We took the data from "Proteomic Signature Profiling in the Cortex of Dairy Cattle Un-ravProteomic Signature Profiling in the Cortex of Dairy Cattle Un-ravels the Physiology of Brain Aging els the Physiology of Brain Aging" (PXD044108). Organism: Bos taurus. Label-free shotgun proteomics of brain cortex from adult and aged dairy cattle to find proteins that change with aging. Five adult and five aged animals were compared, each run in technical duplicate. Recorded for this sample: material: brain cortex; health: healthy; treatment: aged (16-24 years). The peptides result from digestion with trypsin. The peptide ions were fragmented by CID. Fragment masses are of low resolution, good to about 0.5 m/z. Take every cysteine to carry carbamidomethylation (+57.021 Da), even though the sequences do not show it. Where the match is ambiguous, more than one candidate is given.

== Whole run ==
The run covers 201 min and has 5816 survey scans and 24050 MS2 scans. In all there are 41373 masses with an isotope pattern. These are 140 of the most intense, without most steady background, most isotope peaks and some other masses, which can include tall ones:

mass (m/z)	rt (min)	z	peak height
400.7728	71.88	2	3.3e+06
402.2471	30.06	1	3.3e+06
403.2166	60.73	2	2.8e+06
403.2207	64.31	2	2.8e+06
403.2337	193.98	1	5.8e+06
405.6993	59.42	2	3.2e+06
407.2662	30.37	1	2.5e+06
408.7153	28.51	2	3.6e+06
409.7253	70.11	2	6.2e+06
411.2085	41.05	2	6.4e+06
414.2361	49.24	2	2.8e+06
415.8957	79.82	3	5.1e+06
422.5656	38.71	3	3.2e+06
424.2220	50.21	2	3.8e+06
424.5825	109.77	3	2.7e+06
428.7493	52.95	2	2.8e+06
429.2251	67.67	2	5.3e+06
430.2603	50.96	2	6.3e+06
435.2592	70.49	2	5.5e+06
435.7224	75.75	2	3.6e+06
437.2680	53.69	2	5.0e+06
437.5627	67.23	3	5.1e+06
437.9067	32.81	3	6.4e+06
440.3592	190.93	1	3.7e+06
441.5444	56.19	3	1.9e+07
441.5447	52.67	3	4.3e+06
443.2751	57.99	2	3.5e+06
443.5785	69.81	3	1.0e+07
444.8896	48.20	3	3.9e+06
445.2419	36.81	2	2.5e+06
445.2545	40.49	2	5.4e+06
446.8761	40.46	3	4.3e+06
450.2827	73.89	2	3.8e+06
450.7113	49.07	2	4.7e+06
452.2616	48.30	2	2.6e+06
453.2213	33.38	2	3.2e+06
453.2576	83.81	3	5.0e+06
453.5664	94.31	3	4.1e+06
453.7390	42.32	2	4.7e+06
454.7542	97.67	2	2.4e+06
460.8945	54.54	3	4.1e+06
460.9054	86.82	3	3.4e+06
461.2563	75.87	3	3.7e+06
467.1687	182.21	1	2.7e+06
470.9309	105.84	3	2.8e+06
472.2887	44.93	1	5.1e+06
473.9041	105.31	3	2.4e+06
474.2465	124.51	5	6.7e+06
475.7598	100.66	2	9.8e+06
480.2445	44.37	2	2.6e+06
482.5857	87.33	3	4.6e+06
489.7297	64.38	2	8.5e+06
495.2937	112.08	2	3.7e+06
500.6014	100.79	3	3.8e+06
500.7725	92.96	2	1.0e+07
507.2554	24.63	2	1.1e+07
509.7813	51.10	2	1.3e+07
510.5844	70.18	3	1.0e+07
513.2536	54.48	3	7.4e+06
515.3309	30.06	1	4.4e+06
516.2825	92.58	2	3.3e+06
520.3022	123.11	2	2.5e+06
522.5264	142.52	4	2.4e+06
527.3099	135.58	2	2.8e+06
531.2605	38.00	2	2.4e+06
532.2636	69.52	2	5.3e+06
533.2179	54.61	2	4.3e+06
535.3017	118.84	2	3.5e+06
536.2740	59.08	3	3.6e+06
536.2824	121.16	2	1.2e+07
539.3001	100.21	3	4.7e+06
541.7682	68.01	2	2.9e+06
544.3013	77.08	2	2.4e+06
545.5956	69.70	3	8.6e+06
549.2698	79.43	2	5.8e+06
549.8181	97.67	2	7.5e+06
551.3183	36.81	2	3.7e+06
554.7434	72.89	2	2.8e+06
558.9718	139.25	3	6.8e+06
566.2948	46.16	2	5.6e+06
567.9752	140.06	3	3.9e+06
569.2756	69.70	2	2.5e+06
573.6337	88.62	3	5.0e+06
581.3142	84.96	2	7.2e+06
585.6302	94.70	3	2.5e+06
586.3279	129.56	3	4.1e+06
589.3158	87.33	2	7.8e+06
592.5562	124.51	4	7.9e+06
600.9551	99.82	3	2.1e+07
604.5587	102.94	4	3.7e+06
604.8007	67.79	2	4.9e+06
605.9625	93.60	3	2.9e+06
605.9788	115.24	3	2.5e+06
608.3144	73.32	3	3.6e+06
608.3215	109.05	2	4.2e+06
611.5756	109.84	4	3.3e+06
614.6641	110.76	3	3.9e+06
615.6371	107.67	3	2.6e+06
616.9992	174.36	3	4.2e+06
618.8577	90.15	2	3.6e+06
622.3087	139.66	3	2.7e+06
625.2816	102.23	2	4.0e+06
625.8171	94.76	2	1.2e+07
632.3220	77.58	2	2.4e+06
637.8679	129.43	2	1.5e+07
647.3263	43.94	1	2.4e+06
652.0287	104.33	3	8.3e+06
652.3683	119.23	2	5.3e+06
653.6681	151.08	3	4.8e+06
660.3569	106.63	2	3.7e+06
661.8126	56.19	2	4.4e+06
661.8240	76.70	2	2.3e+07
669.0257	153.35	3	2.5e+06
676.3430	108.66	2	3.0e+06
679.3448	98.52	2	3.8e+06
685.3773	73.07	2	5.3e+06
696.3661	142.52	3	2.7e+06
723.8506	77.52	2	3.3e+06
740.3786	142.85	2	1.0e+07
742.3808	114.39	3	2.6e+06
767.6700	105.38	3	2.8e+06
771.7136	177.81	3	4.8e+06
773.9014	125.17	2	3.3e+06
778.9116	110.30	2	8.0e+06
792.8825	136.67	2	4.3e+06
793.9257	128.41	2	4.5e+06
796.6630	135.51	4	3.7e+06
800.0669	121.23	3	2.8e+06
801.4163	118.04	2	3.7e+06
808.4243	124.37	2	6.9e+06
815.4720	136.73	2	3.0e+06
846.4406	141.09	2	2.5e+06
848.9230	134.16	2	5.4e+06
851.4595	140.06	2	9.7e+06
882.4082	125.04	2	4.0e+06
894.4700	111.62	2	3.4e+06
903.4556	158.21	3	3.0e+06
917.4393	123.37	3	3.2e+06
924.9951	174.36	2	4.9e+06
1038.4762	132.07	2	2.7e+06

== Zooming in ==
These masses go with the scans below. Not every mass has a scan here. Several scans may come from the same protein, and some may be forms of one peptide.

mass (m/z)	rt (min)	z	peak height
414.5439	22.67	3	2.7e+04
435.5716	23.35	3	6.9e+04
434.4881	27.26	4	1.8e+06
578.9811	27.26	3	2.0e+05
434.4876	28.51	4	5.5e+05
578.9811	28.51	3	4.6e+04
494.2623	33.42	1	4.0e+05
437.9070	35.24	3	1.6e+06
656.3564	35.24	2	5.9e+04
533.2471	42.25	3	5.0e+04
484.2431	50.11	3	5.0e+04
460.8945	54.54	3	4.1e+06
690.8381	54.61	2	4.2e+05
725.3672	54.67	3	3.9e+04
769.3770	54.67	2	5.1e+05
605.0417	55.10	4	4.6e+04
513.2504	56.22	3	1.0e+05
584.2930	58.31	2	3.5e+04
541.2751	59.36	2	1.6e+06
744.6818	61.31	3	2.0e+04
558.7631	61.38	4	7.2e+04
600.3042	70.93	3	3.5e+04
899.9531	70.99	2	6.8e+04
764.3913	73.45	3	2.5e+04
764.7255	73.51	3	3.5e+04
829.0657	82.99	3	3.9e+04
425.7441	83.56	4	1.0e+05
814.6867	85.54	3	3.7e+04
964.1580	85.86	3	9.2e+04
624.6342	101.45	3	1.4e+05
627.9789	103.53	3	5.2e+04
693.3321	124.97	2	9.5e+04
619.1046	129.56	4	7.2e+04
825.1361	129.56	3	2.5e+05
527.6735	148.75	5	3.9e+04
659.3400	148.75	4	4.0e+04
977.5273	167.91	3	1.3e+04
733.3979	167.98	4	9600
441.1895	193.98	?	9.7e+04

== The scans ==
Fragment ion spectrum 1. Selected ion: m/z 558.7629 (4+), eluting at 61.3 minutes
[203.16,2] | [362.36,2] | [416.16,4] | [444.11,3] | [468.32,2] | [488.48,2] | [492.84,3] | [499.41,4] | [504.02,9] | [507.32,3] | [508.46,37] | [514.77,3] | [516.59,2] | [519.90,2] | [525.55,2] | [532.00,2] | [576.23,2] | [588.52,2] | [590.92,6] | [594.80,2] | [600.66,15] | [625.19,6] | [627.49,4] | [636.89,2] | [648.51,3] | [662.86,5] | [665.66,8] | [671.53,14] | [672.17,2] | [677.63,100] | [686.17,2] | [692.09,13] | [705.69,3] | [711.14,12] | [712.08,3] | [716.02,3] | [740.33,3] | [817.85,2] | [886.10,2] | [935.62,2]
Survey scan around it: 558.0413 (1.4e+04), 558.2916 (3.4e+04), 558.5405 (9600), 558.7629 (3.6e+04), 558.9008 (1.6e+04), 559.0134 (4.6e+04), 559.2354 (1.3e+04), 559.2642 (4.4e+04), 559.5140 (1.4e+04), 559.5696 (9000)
Plausible peptides: {"SDPYHTTTGPLSPSKDCGSPK": "99%"}
Protein: Gap junction alpha-1 protein (GJA1, P18246)
Marked peaks:
203.16: b2+
532.00: y10++
665.66: y13++
671.53: y19-H2O+++
677.63: y19+++ or b13++

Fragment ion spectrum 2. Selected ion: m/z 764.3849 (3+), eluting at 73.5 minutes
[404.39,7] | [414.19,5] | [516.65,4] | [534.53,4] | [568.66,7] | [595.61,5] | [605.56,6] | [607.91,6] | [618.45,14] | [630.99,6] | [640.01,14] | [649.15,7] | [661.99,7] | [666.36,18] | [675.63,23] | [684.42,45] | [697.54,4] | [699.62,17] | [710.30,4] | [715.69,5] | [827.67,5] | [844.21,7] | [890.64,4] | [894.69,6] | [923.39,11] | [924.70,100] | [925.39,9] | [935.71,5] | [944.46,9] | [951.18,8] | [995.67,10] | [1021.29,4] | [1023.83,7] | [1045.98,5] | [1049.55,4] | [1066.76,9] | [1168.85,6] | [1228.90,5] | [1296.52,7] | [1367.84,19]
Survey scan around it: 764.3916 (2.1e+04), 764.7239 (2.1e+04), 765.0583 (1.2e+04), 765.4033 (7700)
Plausible peptides: {"AGHPPGSYTQASAAAPQPVVASAR": "90%"}
Protein: Rabphilin-3A (RPH3A, Q06846)
Marked peaks:
404.39: y4+
675.63: b15-H2O++
684.42: b15++
699.62: y7+
827.67: y8+
924.70: y9+
935.71: b20-H2O++
944.46: b20++
995.67: y10+
1023.83: b22++
1049.55: b11-H2O+
1066.76: y11+
1367.84: b15+

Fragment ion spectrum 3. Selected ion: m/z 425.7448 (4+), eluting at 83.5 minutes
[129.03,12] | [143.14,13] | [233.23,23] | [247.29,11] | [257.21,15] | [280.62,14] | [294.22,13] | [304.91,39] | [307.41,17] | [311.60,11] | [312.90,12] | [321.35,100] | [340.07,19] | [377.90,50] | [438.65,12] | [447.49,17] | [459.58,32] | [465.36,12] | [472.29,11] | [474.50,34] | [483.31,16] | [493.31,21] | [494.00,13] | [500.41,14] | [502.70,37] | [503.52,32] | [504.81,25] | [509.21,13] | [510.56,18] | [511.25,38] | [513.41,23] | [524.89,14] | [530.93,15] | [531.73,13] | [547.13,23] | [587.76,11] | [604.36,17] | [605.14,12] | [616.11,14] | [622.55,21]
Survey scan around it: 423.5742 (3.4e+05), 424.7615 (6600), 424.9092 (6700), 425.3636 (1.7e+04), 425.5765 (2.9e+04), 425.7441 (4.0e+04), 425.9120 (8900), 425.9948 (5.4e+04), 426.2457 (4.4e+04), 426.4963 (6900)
Plausible peptides: {"GLKGHDAQGTLSKIFK": "99%"}
Protein: Myelin basic protein (MBP, P02687)
Marked peaks:
143.14: a2+
247.29: b5++
294.22: y2+
304.91: b6++
447.49: y8++
474.50: b10-H2O++
483.31: b10++
493.31: b5+
511.25: y9++
547.13: y10++
604.36: y11++ or y5-H2O+
622.55: y5+

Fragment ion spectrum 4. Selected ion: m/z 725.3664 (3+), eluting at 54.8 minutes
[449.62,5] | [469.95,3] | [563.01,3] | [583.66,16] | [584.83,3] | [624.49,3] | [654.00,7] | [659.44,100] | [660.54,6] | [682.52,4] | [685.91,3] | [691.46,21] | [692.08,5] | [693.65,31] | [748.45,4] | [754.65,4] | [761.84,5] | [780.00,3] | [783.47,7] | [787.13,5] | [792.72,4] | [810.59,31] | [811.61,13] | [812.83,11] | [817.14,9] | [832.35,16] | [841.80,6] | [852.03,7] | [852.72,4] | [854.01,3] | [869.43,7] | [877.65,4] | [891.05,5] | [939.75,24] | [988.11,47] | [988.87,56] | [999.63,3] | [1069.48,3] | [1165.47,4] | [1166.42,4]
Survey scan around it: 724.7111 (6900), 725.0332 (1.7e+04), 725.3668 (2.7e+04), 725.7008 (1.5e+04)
Plausible peptides: {"TPPPSQGKGAEGQKPGFGYGGR isolated at M+1": "90%"}
Protein: a variant or close relative of Myelin basic protein (MBP, P02687)
Marked peaks:
659.44: y20+++
783.47: y16++
810.59: y8+
811.61: y8+ M+1
832.35: b9-H2O+
891.05: y18++
939.75: y19++
988.11: y20++

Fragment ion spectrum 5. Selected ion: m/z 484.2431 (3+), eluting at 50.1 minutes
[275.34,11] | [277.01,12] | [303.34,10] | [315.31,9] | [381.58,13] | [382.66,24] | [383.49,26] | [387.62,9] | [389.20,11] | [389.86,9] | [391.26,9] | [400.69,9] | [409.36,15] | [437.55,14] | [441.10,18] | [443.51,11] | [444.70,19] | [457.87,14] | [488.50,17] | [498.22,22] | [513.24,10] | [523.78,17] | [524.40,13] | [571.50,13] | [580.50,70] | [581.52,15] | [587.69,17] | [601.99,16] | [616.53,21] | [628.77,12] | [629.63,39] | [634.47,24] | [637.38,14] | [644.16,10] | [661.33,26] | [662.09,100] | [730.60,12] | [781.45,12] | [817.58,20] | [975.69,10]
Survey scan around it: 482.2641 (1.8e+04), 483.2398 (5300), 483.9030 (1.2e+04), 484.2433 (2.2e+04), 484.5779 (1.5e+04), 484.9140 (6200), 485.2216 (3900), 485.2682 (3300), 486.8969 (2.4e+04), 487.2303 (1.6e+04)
Plausible peptides: {"KYLASASTMDHAR": "99%"}
Protein: Myelin basic protein (MBP, P02687)
Marked peaks:
275.34: b2-NH3+
315.31: y5++
383.49: y3+
409.36: y7++
488.50: y9++
523.78: y10++
580.50: y11++
616.53: b6-H2O+
629.63: y5+
634.47: b6+
662.09: y12++
730.60: y6+
817.58: y7+
975.69: y9+

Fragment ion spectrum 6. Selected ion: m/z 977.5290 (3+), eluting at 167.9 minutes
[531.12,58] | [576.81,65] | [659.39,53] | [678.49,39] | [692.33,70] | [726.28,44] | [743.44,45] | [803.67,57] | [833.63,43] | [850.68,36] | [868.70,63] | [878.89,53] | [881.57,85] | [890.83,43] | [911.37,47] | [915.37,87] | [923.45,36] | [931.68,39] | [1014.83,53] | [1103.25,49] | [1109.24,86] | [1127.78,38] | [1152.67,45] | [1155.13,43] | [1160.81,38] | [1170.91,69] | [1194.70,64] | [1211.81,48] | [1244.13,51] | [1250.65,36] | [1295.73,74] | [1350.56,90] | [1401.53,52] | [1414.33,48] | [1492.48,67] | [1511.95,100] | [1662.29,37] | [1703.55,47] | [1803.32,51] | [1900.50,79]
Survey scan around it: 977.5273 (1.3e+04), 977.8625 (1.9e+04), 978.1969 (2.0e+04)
Plausible peptides: {"QIVEILTAYASAVGIGTTQVQQQEGLGR": "90%"}
Protein: MICOS complex subunit MIC60 (IMMT, F1MXX0)
Marked peaks:
531.12: y5+
659.39: y6+
678.49: b6-H2O+
868.70: b8+
915.37: y8+ or y18++
1127.78: b22-H2O++
1295.73: y25++
1350.56: b26++
1401.53: y13+ or y27++

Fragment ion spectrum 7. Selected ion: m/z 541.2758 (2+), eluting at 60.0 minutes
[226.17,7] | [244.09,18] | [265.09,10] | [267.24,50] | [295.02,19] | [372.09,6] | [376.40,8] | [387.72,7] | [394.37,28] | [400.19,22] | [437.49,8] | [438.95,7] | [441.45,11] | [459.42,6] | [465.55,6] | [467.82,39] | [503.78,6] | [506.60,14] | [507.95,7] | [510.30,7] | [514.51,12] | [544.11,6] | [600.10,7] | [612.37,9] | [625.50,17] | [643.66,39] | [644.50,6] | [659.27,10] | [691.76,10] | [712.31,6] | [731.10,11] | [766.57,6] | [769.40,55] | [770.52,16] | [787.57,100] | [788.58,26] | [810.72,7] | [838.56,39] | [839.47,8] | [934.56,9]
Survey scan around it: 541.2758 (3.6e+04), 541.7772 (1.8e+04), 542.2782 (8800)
Plausible peptides: {"FFGSDRGAPK": "99%"}
Protein: Myelin basic protein (MBP, P02687)
Marked peaks:
226.17: y2-H2O+
244.09: y2+
265.09: y5++
267.24: a2+
295.02: b2+
394.37: y8++
467.82: y9++
625.50: y6-H2O+
643.66: y6+
644.50: y6+ M+1
787.57: y8+
788.58: y8+ M+1
838.56: b8+
839.47: b8+ M+1
934.56: y9+

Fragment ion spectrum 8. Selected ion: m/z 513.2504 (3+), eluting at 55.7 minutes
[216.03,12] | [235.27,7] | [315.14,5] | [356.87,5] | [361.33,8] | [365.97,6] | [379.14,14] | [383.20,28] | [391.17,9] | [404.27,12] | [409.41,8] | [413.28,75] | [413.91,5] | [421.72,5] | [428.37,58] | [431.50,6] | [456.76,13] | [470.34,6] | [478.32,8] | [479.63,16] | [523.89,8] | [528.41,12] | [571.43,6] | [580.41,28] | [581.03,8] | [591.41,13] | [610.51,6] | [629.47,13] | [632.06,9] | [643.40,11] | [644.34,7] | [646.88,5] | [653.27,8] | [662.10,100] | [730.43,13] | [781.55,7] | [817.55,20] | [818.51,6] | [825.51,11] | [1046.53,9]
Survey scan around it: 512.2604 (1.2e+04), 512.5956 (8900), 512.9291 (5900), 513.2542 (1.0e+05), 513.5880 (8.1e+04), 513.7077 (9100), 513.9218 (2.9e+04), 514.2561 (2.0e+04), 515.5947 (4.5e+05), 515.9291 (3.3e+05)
Relative to scan 5, the neutral mass is about 87.02 Da heavier. The peaks in common include that scan's y5+, y5++, y6+, y7+, y7++, y10++, y11++ and y12++.
Plausible peptides: {"SKYLASASTMDHAR": "90%"}
Protein: Myelin basic protein (MBP, P02687)
Marked peaks:
216.03: b2+
315.14: y5++
365.97: y6++
379.14: b3+
383.20: y3+
409.41: y7++
523.89: y10++
571.43: y11-H2O++
580.41: y11++
629.47: y5+
646.88: b12++
662.10: y12++
730.43: y6+
817.55: y7+
818.51: y7+ M+1
1046.53: y10+

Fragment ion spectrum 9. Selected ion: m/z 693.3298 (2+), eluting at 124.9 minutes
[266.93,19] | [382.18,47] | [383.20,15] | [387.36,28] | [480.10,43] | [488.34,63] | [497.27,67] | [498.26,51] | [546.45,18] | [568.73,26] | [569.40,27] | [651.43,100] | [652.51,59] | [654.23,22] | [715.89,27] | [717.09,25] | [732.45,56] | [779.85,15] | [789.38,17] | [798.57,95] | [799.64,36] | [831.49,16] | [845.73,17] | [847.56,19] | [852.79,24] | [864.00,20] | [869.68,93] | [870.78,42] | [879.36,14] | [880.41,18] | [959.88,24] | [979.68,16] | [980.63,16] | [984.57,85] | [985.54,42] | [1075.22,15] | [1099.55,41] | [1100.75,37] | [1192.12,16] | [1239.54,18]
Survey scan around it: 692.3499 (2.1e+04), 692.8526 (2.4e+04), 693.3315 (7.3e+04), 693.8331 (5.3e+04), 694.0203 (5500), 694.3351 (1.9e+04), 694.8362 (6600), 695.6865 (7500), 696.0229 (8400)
Plausible peptides: not identified

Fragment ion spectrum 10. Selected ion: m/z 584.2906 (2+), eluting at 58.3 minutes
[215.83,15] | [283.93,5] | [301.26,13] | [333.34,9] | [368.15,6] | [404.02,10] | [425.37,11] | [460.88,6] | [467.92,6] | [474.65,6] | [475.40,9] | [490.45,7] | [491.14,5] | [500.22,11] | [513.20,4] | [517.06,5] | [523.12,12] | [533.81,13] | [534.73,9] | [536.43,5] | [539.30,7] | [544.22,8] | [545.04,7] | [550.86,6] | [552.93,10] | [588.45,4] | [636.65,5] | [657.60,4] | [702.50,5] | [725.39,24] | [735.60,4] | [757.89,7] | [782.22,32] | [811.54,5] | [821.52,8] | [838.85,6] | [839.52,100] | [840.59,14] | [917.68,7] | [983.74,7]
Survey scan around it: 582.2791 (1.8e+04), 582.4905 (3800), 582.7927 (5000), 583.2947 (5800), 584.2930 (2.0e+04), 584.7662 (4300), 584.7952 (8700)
Plausible peptides: {"TGGIGGYSAAGTR": "99%"}
Protein: Rabphilin-3A (RPH3A, Q06846)
Marked peaks:
215.83: b3+
301.26: a4+
333.34: y3+
368.15: b5-H2O+
404.02: y4+
425.37: b6-H2O+
475.40: y5+
533.81: y12++
544.22: y6-H2O+
588.45: b7-H2O+
725.39: y7+
782.22: y8+
821.52: y9-H2O+
839.52: y9+
840.59: y9+ M+1

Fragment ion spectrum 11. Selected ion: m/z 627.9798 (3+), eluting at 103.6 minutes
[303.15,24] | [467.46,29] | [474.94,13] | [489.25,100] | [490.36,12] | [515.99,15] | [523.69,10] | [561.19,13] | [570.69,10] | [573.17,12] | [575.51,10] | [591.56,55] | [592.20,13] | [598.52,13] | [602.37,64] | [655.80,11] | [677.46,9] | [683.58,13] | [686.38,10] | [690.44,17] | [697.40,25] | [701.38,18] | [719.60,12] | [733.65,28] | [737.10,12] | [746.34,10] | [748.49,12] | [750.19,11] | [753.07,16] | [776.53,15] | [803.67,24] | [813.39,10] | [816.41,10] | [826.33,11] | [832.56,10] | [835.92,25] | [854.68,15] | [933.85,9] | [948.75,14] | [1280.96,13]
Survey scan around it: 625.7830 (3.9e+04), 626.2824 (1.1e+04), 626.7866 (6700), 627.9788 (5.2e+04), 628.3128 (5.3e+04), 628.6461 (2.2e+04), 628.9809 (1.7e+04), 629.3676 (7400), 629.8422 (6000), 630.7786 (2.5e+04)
Plausible peptides: {"YLKDAVECSDVIWQR": "99%"}
Protein: LanC-like protein 2 (LANCL2, A0AAF6DMH4)
Marked peaks:
303.15: y2+
489.25: y3+
591.56: b10++
602.37: y4+
690.44: b6+
697.40: b12++
701.38: y5+
803.67: y13++
816.41: y6+
854.68: b14++

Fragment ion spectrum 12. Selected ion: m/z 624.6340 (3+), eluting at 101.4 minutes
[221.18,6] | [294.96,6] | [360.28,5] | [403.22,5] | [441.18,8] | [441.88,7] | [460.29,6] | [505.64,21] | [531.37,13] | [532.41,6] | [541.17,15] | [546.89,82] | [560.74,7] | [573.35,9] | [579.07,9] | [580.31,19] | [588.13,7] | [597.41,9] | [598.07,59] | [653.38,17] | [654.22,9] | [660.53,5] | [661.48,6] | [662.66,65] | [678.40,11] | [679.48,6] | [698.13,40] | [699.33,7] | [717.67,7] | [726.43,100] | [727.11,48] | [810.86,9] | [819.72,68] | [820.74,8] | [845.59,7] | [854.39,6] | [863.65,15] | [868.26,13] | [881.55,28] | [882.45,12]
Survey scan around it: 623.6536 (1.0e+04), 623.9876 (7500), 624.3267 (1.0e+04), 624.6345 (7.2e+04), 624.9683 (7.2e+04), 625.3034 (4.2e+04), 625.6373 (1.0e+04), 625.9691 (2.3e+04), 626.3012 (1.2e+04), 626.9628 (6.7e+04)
Plausible peptides: {"FSWGAEGQKPGFGYGGRA": "99%"}
Protein: Myelin basic protein (MBP, P02687)
Marked peaks:
360.28: y4+
403.22: b3-H2O+
441.18: y9++
460.29: b4-H2O+
505.64: y10++
531.37: b5-H2O+
532.41: b5-H2O+ M+1
546.89: y16+++
573.35: b11++
580.31: y6+
598.07: y12++
653.38: y13-H2O++
662.66: y13++
678.40: b6+
679.48: b6+ M+1
698.13: y14++
726.43: y15++
819.72: y16++
845.59: b8-H2O+
881.55: y9+
882.45: y9+ M+1

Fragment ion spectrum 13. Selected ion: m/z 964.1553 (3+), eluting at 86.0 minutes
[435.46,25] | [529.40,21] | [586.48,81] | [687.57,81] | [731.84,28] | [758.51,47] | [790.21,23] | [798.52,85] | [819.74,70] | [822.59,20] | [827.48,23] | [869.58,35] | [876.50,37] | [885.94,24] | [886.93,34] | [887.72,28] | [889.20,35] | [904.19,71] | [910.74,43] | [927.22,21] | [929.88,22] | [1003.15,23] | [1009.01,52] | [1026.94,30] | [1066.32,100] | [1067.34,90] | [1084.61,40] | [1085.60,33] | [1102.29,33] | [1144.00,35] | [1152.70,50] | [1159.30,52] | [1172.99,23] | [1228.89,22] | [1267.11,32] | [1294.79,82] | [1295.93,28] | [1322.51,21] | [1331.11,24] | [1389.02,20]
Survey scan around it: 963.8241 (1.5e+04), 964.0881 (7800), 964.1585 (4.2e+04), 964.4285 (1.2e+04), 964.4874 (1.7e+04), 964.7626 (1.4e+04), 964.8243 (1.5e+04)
Plausible peptides: {"RAEALGQEQTPLPAAQDQVQATGPEAGR isolated at M+1": "75%", "RAEALGQEQTPLPAAQ(+0.98)DQVQATGPEAGR": "10%"}
Protein: Microtubule associated protein 6 (MAP6, E1B919)
Marked peaks for the leading candidate:
529.40: y5+
586.48: y6+
687.57: y7+
731.84: b14++
758.51: y8+
798.52: y16++
822.59: b16-H2O++
827.48: a8+
889.20: b17++
1084.61: b10+
1085.60: b10+ M+1
1102.29: b21++
1152.70: b22++
1228.89: y12+
1267.11: y25++
1294.79: b12+
1295.93: b12+ M+1

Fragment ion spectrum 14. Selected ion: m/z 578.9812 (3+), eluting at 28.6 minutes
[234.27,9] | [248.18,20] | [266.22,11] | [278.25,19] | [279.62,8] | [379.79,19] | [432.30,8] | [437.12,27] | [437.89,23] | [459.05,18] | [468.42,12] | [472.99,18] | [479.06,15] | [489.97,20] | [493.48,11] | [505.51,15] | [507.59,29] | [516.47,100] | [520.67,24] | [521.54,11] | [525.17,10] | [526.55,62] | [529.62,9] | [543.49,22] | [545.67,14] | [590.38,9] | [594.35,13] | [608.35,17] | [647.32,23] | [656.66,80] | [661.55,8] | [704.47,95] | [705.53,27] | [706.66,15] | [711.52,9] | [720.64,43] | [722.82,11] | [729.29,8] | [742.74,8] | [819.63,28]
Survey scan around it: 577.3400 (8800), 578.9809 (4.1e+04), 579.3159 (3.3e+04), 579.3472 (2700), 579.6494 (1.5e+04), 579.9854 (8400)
Plausible peptides: {"SAHKGLKGHDAQGTLSK": "99%"}
Protein: Myelin basic protein (MBP, P02687)
Marked peaks:
234.27: y2+
278.25: b3-H2O+
459.05: b9++
479.06: y9++
505.51: y5+
507.59: y10++ or b10-H2O++
516.47: b10++
526.55: y15+++
594.35: b6+
656.66: y13++
704.47: y7+
705.53: y7+ M+1
720.64: y14++
819.63: y8+

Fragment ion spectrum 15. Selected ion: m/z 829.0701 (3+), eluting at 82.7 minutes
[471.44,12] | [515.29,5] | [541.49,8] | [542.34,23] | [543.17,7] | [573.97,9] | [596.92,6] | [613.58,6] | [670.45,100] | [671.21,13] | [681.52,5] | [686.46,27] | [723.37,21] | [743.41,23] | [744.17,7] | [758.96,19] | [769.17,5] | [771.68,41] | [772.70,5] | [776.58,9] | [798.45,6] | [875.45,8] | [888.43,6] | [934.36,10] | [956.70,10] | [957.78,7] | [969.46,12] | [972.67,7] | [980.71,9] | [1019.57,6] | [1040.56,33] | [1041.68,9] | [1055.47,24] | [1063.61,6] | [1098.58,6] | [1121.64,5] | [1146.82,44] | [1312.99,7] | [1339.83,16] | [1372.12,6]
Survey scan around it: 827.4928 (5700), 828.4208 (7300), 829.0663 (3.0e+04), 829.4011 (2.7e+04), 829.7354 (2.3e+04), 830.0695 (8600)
Plausible peptides: {"FPDQRPEVAPSDPDYTGAAAQPR": "90%"}
Protein: Rabphilin-3A (RPH3A, Q06846)
Marked peaks:
471.44: y4+
542.34: y5+
543.17: y5+ M+1
573.97: y11++
670.45: y7+
723.37: y14++ or b6-H2O+
758.96: y15++
771.68: y8+
772.70: y8+ M+1
776.58: b14++
934.36: y9+
969.46: b8+
972.67: b18++
1040.56: b9+
1041.68: b9+ M+1
1063.61: y20++
1098.58: b21-H2O++
1146.82: y11+
1339.83: b12+

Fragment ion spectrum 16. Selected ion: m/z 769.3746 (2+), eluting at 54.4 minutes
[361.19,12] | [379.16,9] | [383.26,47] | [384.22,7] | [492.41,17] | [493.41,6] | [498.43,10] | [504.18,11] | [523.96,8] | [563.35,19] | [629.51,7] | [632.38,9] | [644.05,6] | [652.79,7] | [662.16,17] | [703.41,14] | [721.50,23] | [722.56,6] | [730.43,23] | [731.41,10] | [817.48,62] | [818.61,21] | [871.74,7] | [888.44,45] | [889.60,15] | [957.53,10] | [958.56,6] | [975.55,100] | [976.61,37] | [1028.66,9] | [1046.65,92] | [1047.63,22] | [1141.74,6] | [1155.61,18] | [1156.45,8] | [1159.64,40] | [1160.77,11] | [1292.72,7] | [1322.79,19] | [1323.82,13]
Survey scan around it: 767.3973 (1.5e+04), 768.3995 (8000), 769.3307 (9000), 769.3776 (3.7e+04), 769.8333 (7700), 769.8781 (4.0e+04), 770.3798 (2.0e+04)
The same neutral mass as scan 8, at another charge. Shared peaks include that scan's b3+, y3+, y5+, y6+, y7+, y10+, y10++ and y12++.
Plausible peptides: {"SKYLASASTMDHAR": "99%"}
Protein: Myelin basic protein (MBP, P02687)
Marked peaks:
361.19: b3-H2O+ or b7++
379.16: b3+
383.26: y3+
384.22: y3+ M+1
492.41: b4+
493.41: b4+ M+1
498.43: y4+
523.96: y10++
563.35: b5+
629.51: y5+
632.38: b6-H2O+
662.16: y12++
703.41: b7-H2O+
721.50: b7+
722.56: b7+ M+1
730.43: y6+
731.41: y6+ M+1
817.48: y7+
818.61: y7+ M+1
888.44: y8+
889.60: y8+ M+1
957.53: y9-H2O+
975.55: y9+
976.61: y9+ M+1
1028.66: y10-H2O+
1046.65: y10+
1047.63: y10+ M+1
1141.74: y11-H2O+
1155.61: b11+
1156.45: b11+ M+1
1159.64: y11+
1160.77: y11+ M+1
1292.72: b12+
1322.79: y12+
1323.82: y12+ M+1

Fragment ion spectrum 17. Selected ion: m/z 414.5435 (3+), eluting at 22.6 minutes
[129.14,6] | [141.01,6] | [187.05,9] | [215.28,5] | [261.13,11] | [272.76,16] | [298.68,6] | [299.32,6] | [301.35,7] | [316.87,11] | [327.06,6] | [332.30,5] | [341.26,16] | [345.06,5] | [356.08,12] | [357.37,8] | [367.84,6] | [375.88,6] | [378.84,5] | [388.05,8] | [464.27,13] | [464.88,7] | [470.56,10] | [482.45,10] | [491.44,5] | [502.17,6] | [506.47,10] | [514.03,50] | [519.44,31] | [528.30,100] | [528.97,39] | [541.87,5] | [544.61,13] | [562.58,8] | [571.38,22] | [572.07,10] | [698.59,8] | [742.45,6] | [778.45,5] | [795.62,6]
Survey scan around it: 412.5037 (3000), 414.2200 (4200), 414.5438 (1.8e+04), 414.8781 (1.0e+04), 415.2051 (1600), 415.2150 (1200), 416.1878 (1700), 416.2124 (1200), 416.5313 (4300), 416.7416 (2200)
Plausible peptides: {"GEANKPTPADNK": "99%"}
Protein: Microtubule associated protein 6 (MAP6, E1B919)
Marked peaks:
129.14: y1-H2O+
187.05: b2+
261.13: y2+
272.76: y5++
299.32: b6++
482.45: b10-H2O++ or b5-H2O+
491.44: b10++
519.44: y10-H2O++
528.30: y10++
698.59: b7+
742.45: y7+
778.45: b8-NH3+
795.62: b8+

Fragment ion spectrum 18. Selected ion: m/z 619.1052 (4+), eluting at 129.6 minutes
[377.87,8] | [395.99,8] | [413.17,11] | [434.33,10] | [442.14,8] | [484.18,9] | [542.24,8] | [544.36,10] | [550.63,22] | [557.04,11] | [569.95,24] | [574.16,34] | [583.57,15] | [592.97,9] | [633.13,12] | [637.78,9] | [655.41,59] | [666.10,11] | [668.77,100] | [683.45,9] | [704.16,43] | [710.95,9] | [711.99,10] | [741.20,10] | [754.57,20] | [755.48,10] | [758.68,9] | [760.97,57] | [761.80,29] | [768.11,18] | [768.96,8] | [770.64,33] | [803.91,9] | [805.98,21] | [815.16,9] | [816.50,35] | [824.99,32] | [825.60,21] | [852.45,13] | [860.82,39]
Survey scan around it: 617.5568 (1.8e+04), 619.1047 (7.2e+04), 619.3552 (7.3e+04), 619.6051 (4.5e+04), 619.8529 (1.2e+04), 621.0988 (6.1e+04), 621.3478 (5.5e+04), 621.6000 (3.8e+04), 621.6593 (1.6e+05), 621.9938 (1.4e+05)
Plausible peptides: {"ITQQAIVAQNAAVQAVTAHANILK": "99%"}
Protein: MICOS complex subunit MIC60 (IMMT, F1MXX0)
Marked peaks:
434.33: y8++
542.24: b5+
550.63: y16+++
574.16: y17+++
583.57: y11++
633.13: y12++
655.41: b6+
668.77: y13++ or y20+++
704.16: y14++
754.57: b7+ or b15++
760.97: y15++
824.99: y16++
825.60: b8+
860.82: y17++

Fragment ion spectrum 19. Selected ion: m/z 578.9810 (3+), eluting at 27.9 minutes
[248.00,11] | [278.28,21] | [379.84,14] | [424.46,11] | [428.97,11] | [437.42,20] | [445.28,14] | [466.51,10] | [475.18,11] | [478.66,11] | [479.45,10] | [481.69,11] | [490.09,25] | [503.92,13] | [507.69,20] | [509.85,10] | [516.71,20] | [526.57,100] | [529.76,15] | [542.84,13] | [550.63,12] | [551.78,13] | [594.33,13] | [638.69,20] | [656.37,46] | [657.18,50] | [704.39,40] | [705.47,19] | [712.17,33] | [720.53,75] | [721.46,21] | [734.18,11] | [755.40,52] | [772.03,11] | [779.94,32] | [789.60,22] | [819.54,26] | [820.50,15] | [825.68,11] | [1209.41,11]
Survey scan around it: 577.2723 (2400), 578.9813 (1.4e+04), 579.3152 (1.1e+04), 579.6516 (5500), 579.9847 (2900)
The same precursor as scan 14. Recurring here: scan 14's b6+, b10++, y7+, y8+, y9++, y13++, y14++ and y15+++.
Plausible peptides: {"SAHKGLKGHDAQGTLSK": "99%"}
Protein: Myelin basic protein (MBP, P02687)
Marked peaks:
278.28: b3-H2O+
478.66: y9++
516.71: b10++
526.57: y15+++
542.84: b11-H2O++
551.78: b11++
594.33: b6+
656.37: y13++
704.39: y7+
720.53: y14++
819.54: y8+
820.50: y8+ M+1

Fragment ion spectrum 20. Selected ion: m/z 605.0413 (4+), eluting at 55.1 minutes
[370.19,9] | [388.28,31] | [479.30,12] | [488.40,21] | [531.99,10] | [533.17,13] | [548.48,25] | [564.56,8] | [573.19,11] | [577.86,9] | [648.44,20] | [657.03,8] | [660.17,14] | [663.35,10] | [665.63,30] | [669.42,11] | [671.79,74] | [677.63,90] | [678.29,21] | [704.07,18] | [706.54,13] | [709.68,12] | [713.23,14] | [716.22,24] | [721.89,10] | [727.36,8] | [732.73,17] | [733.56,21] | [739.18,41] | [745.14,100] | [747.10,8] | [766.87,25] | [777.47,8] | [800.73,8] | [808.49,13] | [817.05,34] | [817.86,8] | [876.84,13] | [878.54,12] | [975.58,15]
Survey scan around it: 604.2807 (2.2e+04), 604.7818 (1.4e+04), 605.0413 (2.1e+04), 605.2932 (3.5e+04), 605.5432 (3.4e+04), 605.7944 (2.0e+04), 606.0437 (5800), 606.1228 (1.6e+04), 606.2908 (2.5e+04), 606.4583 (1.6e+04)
Plausible peptides: {"GKSDPYHTTTGPLSPSKDCGSPK": "99%"}
Protein: Gap junction alpha-1 protein (GJA1, P18246)
Marked peaks:
388.28: y4+ or b4+
488.40: y9++
531.99: y10++
548.48: y5+
564.56: b11-H2O++
648.44: b6+
663.35: y6+
665.63: y13++
669.42: b13-H2O++
677.63: y19+++ or b19+++
678.29: b13++
721.89: b14++
745.14: y21+++
817.05: y16++
878.54: y8+
975.58: y9+

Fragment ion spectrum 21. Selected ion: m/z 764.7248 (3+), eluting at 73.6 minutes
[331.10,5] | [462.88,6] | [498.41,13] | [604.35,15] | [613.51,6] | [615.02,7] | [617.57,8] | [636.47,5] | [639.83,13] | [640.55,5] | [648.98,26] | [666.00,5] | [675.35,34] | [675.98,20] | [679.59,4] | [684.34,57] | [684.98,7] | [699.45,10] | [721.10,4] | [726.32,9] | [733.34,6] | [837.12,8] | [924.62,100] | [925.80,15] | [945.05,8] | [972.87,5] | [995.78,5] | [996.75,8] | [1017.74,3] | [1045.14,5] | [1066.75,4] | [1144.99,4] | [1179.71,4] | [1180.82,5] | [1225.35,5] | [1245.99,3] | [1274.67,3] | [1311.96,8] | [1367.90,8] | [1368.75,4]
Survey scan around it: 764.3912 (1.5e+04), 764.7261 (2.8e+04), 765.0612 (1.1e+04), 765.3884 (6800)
Plausible peptides: {"AGHPPGSYTQASAAAPQPVVASAR isolated at M+1": "75%"}
Protein: Rabphilin-3A (RPH3A, Q06846), if the peptide is right
Marked peaks:
462.88: y9++
498.41: y10++
604.35: b7+
648.98: b14++
675.35: b15-H2O++
684.34: b15++
699.45: y7+
924.62: y9+
925.80: y9+ M+1
995.78: y10+
1066.75: y11+
1367.90: b15+
1368.75: b15+ M+1

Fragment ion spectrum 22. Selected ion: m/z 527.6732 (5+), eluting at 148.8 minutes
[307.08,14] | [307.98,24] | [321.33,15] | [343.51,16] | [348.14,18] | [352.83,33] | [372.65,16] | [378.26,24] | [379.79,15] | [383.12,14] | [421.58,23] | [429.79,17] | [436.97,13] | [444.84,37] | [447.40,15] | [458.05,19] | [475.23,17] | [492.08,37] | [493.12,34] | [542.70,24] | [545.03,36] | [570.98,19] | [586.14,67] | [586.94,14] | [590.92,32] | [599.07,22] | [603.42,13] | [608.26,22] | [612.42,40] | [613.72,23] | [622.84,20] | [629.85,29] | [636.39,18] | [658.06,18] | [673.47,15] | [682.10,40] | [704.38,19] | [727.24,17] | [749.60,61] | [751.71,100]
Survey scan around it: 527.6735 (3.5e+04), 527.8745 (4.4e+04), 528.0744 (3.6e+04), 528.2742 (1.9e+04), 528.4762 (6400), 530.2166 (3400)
Plausible peptides: {"GMSISDLADKLSADDLNALIAHAHR": "90%"}
Protein: a variant or close relative of MICOS complex subunit MIC60 (IMMT, F1MXX0)
Marked peaks:
352.83: y6++ or b7++
383.12: y3+
444.84: y8++
458.05: b5-H2O+
590.92: b6+ or y5+
673.47: y12++
682.10: y19+++
704.38: y6+ or b7+
749.60: y21+++

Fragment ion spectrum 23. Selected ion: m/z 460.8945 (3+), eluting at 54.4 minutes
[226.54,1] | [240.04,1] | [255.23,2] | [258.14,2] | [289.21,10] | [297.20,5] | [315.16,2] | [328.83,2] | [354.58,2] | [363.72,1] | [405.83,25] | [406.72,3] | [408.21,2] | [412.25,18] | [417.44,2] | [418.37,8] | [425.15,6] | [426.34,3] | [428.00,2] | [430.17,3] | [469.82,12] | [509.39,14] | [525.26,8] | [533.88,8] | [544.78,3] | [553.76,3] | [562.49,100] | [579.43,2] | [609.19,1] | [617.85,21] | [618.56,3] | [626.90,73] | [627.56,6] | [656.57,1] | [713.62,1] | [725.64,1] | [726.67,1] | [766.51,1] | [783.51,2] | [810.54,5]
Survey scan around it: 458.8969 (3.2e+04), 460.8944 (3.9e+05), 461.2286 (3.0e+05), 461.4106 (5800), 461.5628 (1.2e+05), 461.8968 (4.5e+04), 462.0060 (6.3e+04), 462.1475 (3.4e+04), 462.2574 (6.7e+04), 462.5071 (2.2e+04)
Plausible peptides: {"GAEGQKPGFGYGGR": "99%"}
Protein: Myelin basic protein (MBP, P02687)
Marked peaks:
289.21: y3+
297.20: b4-H2O+
405.83: y8++
418.37: y12+++
425.15: b5-H2O+
428.00: b9-H2O++
469.82: y9++
509.39: y5+
533.88: y10++
562.49: y11++
617.85: y12-H2O++
626.90: y12++
810.54: y8+

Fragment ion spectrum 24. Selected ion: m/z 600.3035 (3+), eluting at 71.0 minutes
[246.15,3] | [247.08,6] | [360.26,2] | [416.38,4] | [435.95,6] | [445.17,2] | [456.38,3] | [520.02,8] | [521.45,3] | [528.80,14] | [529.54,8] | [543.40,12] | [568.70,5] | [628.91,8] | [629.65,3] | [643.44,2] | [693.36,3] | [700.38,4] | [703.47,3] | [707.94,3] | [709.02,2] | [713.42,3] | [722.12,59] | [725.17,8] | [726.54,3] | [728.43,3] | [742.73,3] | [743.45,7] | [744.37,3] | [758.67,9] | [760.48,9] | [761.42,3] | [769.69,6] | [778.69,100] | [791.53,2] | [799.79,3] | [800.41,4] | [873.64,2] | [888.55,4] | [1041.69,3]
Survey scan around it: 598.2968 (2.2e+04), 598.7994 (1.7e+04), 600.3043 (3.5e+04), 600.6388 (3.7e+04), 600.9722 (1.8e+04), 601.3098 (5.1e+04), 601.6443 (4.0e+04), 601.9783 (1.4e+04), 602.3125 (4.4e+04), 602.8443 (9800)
Plausible peptides: {"TVAIETQPAQGDGDAVAR": "99%"}
Protein: Microtubule associated protein 6 (MAP6, E1B919)
Marked peaks:
416.38: y4+
456.38: b9++
528.80: y11++
643.44: y13++
703.47: y7+
707.94: y14++
726.54: b7-NH3+
760.48: y8+
761.42: y8+ M+1
888.55: y9+

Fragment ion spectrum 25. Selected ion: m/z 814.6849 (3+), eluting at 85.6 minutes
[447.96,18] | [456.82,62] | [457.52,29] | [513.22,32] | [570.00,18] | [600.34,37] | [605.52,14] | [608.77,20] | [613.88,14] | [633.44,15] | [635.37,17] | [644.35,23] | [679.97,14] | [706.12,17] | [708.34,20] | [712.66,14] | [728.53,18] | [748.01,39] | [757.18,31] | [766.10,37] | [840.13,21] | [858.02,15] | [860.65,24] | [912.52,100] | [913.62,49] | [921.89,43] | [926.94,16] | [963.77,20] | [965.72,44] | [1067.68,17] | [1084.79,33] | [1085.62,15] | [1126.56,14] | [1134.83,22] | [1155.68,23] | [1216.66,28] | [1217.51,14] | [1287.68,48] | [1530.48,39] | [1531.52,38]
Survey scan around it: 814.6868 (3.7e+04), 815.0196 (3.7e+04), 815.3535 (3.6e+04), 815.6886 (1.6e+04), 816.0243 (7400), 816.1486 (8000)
Plausible peptides: {"DSDSWDQGHGMAAGDPSQSPAGLR": "90%"}
Protein: Rabphilin-3A (RPH3A, Q06846)
Marked peaks:
456.82: y9++
513.22: y5+
600.34: y6+
608.77: b11++
613.88: y13++
635.37: b12-H2O++
644.35: b12++
706.12: b6+
708.34: b14++ or y15++
728.53: y7+
766.10: b15++
858.02: b17++
912.52: y9+
913.62: y9+ M+1
921.89: b18++
965.72: b19++
1067.68: y11-NH3+
1084.79: y11+
1134.83: b23++
1155.68: y12+
1216.66: b11+
1217.51: b11+ M+1
1287.68: b12+
1530.48: b15+
1531.52: b15+ M+1

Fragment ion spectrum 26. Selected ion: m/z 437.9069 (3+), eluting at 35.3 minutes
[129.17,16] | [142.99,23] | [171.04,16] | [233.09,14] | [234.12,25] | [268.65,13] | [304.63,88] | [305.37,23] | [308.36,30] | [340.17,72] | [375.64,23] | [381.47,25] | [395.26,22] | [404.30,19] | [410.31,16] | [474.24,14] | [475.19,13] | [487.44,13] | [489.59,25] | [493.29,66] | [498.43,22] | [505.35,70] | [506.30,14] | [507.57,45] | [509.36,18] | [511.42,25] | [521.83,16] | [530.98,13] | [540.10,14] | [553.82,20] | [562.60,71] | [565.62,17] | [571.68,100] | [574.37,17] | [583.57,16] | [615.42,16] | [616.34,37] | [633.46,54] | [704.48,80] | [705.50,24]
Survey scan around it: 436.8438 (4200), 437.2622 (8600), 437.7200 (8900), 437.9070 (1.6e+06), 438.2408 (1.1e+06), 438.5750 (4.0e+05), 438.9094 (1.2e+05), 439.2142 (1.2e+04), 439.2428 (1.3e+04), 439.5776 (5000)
Relative to scan 3, the neutral mass is about 388.25 Da lighter. Recurring here: scan 3's b5+ and b6++. Shifted by that mass: that scan's y5+ to 234.12 (y2+ here).
Plausible peptides: {"GLKGHDAQGTLSK": "99%"}
Protein: Myelin basic protein (MBP, P02687)
Marked peaks:
129.17: y1-H2O+
234.12: y2+
304.63: b6++
308.36: y6-H2O++
340.17: b7++
395.26: b8-H2O++
404.30: b8++
410.31: y8++
474.24: b10-H2O++
493.29: b5+
498.43: y10-H2O++
505.35: y5+
506.30: y5+ M+1
507.57: y10++
530.98: b11-H2O++
540.10: b11++
571.68: y11++
574.37: b12-H2O++
583.57: b12++
615.42: y6-H2O+
633.46: y6+
704.48: y7+
705.50: y7+ M+1

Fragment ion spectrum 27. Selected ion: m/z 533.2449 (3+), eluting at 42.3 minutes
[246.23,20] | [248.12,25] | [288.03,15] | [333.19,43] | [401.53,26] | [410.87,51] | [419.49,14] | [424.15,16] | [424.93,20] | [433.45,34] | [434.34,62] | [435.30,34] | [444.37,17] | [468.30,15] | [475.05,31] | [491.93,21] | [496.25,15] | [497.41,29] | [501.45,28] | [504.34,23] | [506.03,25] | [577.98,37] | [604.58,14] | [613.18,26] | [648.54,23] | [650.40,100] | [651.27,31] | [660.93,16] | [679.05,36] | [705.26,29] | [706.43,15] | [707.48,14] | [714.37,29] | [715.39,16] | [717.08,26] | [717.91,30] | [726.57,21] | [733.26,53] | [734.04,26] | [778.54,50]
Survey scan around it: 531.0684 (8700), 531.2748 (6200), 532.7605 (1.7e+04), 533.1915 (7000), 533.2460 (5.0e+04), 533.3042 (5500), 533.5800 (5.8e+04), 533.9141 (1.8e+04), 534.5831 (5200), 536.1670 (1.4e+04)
Plausible peptides: {"LKSDCESQECITK": "99%"}
Protein: LanC-like protein 2 (LANCL2, A0AAF6DMH4)
Marked peaks:
248.12: y2+
410.87: b7++
433.45: y7++
444.37: b4+
475.05: b8++
504.34: y4-NH3+
577.98: y9++
650.40: y5+
651.27: y5+ M+1
679.05: y11++
726.57: b12++
733.26: b6+
778.54: y6+

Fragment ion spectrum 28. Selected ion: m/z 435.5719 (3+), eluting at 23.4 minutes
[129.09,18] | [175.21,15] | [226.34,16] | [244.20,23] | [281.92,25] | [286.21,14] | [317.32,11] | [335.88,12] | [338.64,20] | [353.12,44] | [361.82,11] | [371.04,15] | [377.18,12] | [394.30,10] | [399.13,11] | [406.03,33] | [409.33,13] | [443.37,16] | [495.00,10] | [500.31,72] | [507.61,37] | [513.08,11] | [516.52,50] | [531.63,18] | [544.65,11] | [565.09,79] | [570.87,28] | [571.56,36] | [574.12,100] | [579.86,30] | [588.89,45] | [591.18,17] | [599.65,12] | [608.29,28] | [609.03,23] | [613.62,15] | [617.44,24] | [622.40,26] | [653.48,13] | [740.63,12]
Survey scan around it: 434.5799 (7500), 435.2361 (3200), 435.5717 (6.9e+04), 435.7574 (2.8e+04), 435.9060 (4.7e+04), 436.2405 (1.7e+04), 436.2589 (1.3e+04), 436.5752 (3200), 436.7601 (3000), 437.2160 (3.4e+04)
Plausible peptides: {"ASDYKSAHKGLK": "99%"}
Protein: Myelin basic protein (MBP, P02687)
Marked peaks:
129.09: y1-H2O+
317.32: y3+
353.12: b7-H2O++
371.04: y7++
495.00: b9++
516.52: y9++
565.09: b5+ or y10-H2O++
570.87: b11-H2O++
574.12: y10++
579.86: b11++
617.44: y11++
653.48: y6+
740.63: y7+

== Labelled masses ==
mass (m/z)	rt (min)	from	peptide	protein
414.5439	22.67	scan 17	GEANKPTPADNK	MAP6
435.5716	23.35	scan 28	ASDYKSAHKGLK	MBP
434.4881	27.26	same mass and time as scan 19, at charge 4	SAHKGLKGHDAQGTLSK	MBP
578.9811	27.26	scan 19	SAHKGLKGHDAQGTLSK	MBP
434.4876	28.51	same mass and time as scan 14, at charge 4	SAHKGLKGHDAQGTLSK	MBP
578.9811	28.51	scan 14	SAHKGLKGHDAQGTLSK	MBP
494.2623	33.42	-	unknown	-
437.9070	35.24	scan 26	GLKGHDAQGTLSK	MBP
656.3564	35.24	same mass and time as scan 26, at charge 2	GLKGHDAQGTLSK	MBP
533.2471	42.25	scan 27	LKSDCESQECITK	LANCL2
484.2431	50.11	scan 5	KYLASASTMDHAR	MBP
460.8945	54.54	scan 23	GAEGQKPGFGYGGR	MBP
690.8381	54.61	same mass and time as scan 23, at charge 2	GAEGQKPGFGYGGR	MBP
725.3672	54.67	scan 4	TPPPSQGKGAEGQKPGFGYGGR isolated at M+1	a variant or close relative of MBP
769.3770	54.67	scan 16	SKYLASASTMDHAR	MBP
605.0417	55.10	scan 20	GKSDPYHTTTGPLSPSKDCGSPK	GJA1
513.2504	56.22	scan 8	SKYLASASTMDHAR	MBP
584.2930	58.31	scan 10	TGGIGGYSAAGTR	RPH3A
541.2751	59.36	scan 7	FFGSDRGAPK	MBP
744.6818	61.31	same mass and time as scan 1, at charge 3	SDPYHTTTGPLSPSKDCGSPK	GJA1
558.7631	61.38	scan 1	SDPYHTTTGPLSPSKDCGSPK	GJA1
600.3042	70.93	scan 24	TVAIETQPAQGDGDAVAR	MAP6
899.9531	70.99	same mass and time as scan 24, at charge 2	TVAIETQPAQGDGDAVAR	MAP6
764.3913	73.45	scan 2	AGHPPGSYTQASAAAPQPVVASAR	RPH3A
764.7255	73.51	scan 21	AGHPPGSYTQASAAAPQPVVASAR isolated at M+1 (uncertain)	RPH3A, if the peptide is right
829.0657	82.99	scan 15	FPDQRPEVAPSDPDYTGAAAQPR	RPH3A
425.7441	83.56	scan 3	GLKGHDAQGTLSKIFK	MBP
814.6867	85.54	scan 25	DSDSWDQGHGMAAGDPSQSPAGLR	RPH3A
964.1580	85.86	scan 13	RAEALGQEQTPLPAAQDQVQATGPEAGR isolated at M+1 (modification uncertain)	MAP6
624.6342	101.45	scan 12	FSWGAEGQKPGFGYGGRA	MBP
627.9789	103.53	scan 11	YLKDAVECSDVIWQR	LANCL2
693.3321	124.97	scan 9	unknown	-
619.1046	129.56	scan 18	ITQQAIVAQNAAVQAVTAHANILK	IMMT
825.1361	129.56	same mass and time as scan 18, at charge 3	ITQQAIVAQNAAVQAVTAHANILK	IMMT
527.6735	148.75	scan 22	GMSISDLADKLSADDLNALIAHAHR	a variant or close relative of IMMT
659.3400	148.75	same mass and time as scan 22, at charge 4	GMSISDLADKLSADDLNALIAHAHR	a variant or close relative of IMMT
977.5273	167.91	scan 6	QIVEILTAYASAVGIGTTQVQQQEGLGR	IMMT
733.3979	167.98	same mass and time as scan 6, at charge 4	QIVEILTAYASAVGIGTTQVQQQEGLGR	IMMT
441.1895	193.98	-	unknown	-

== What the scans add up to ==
- Scans 1 and 20: 2 peptides of Gap junction alpha-1 protein (GJA1, P18246). These scans cover residues 243-265 of its 383 residues.
- Scans 2, 10, 15 and 25: 4 peptides of Rabphilin-3A (RPH3A, Q06846). These scans cover residues 250-273, 315-337, 341-353 and 357-380 of its 704 residues. Scan 21 may belong here too.
- Scans 3, 4, 5, 7, 8, 12, 14, 16, 19, 23, 26 and 28: 10 peptides of Myelin basic protein (MBP, P02687) or of its close relatives.
- Scans 6, 18 and 22: 3 peptides of MICOS complex subunit MIC60 (IMMT, F1MXX0) or of its close relatives.
- Scans 11 and 27: 2 peptides of LanC-like protein 2 (LANCL2, A0AAF6DMH4). These scans cover residues 160-172 and 338-352 of its 451 residues.
- Scans 13, 17 and 24: 3 peptides of Microtubule associated protein 6 (MAP6, E1B919). These scans cover residues 58-75, 410-437 and 502-513 of its 912 residues.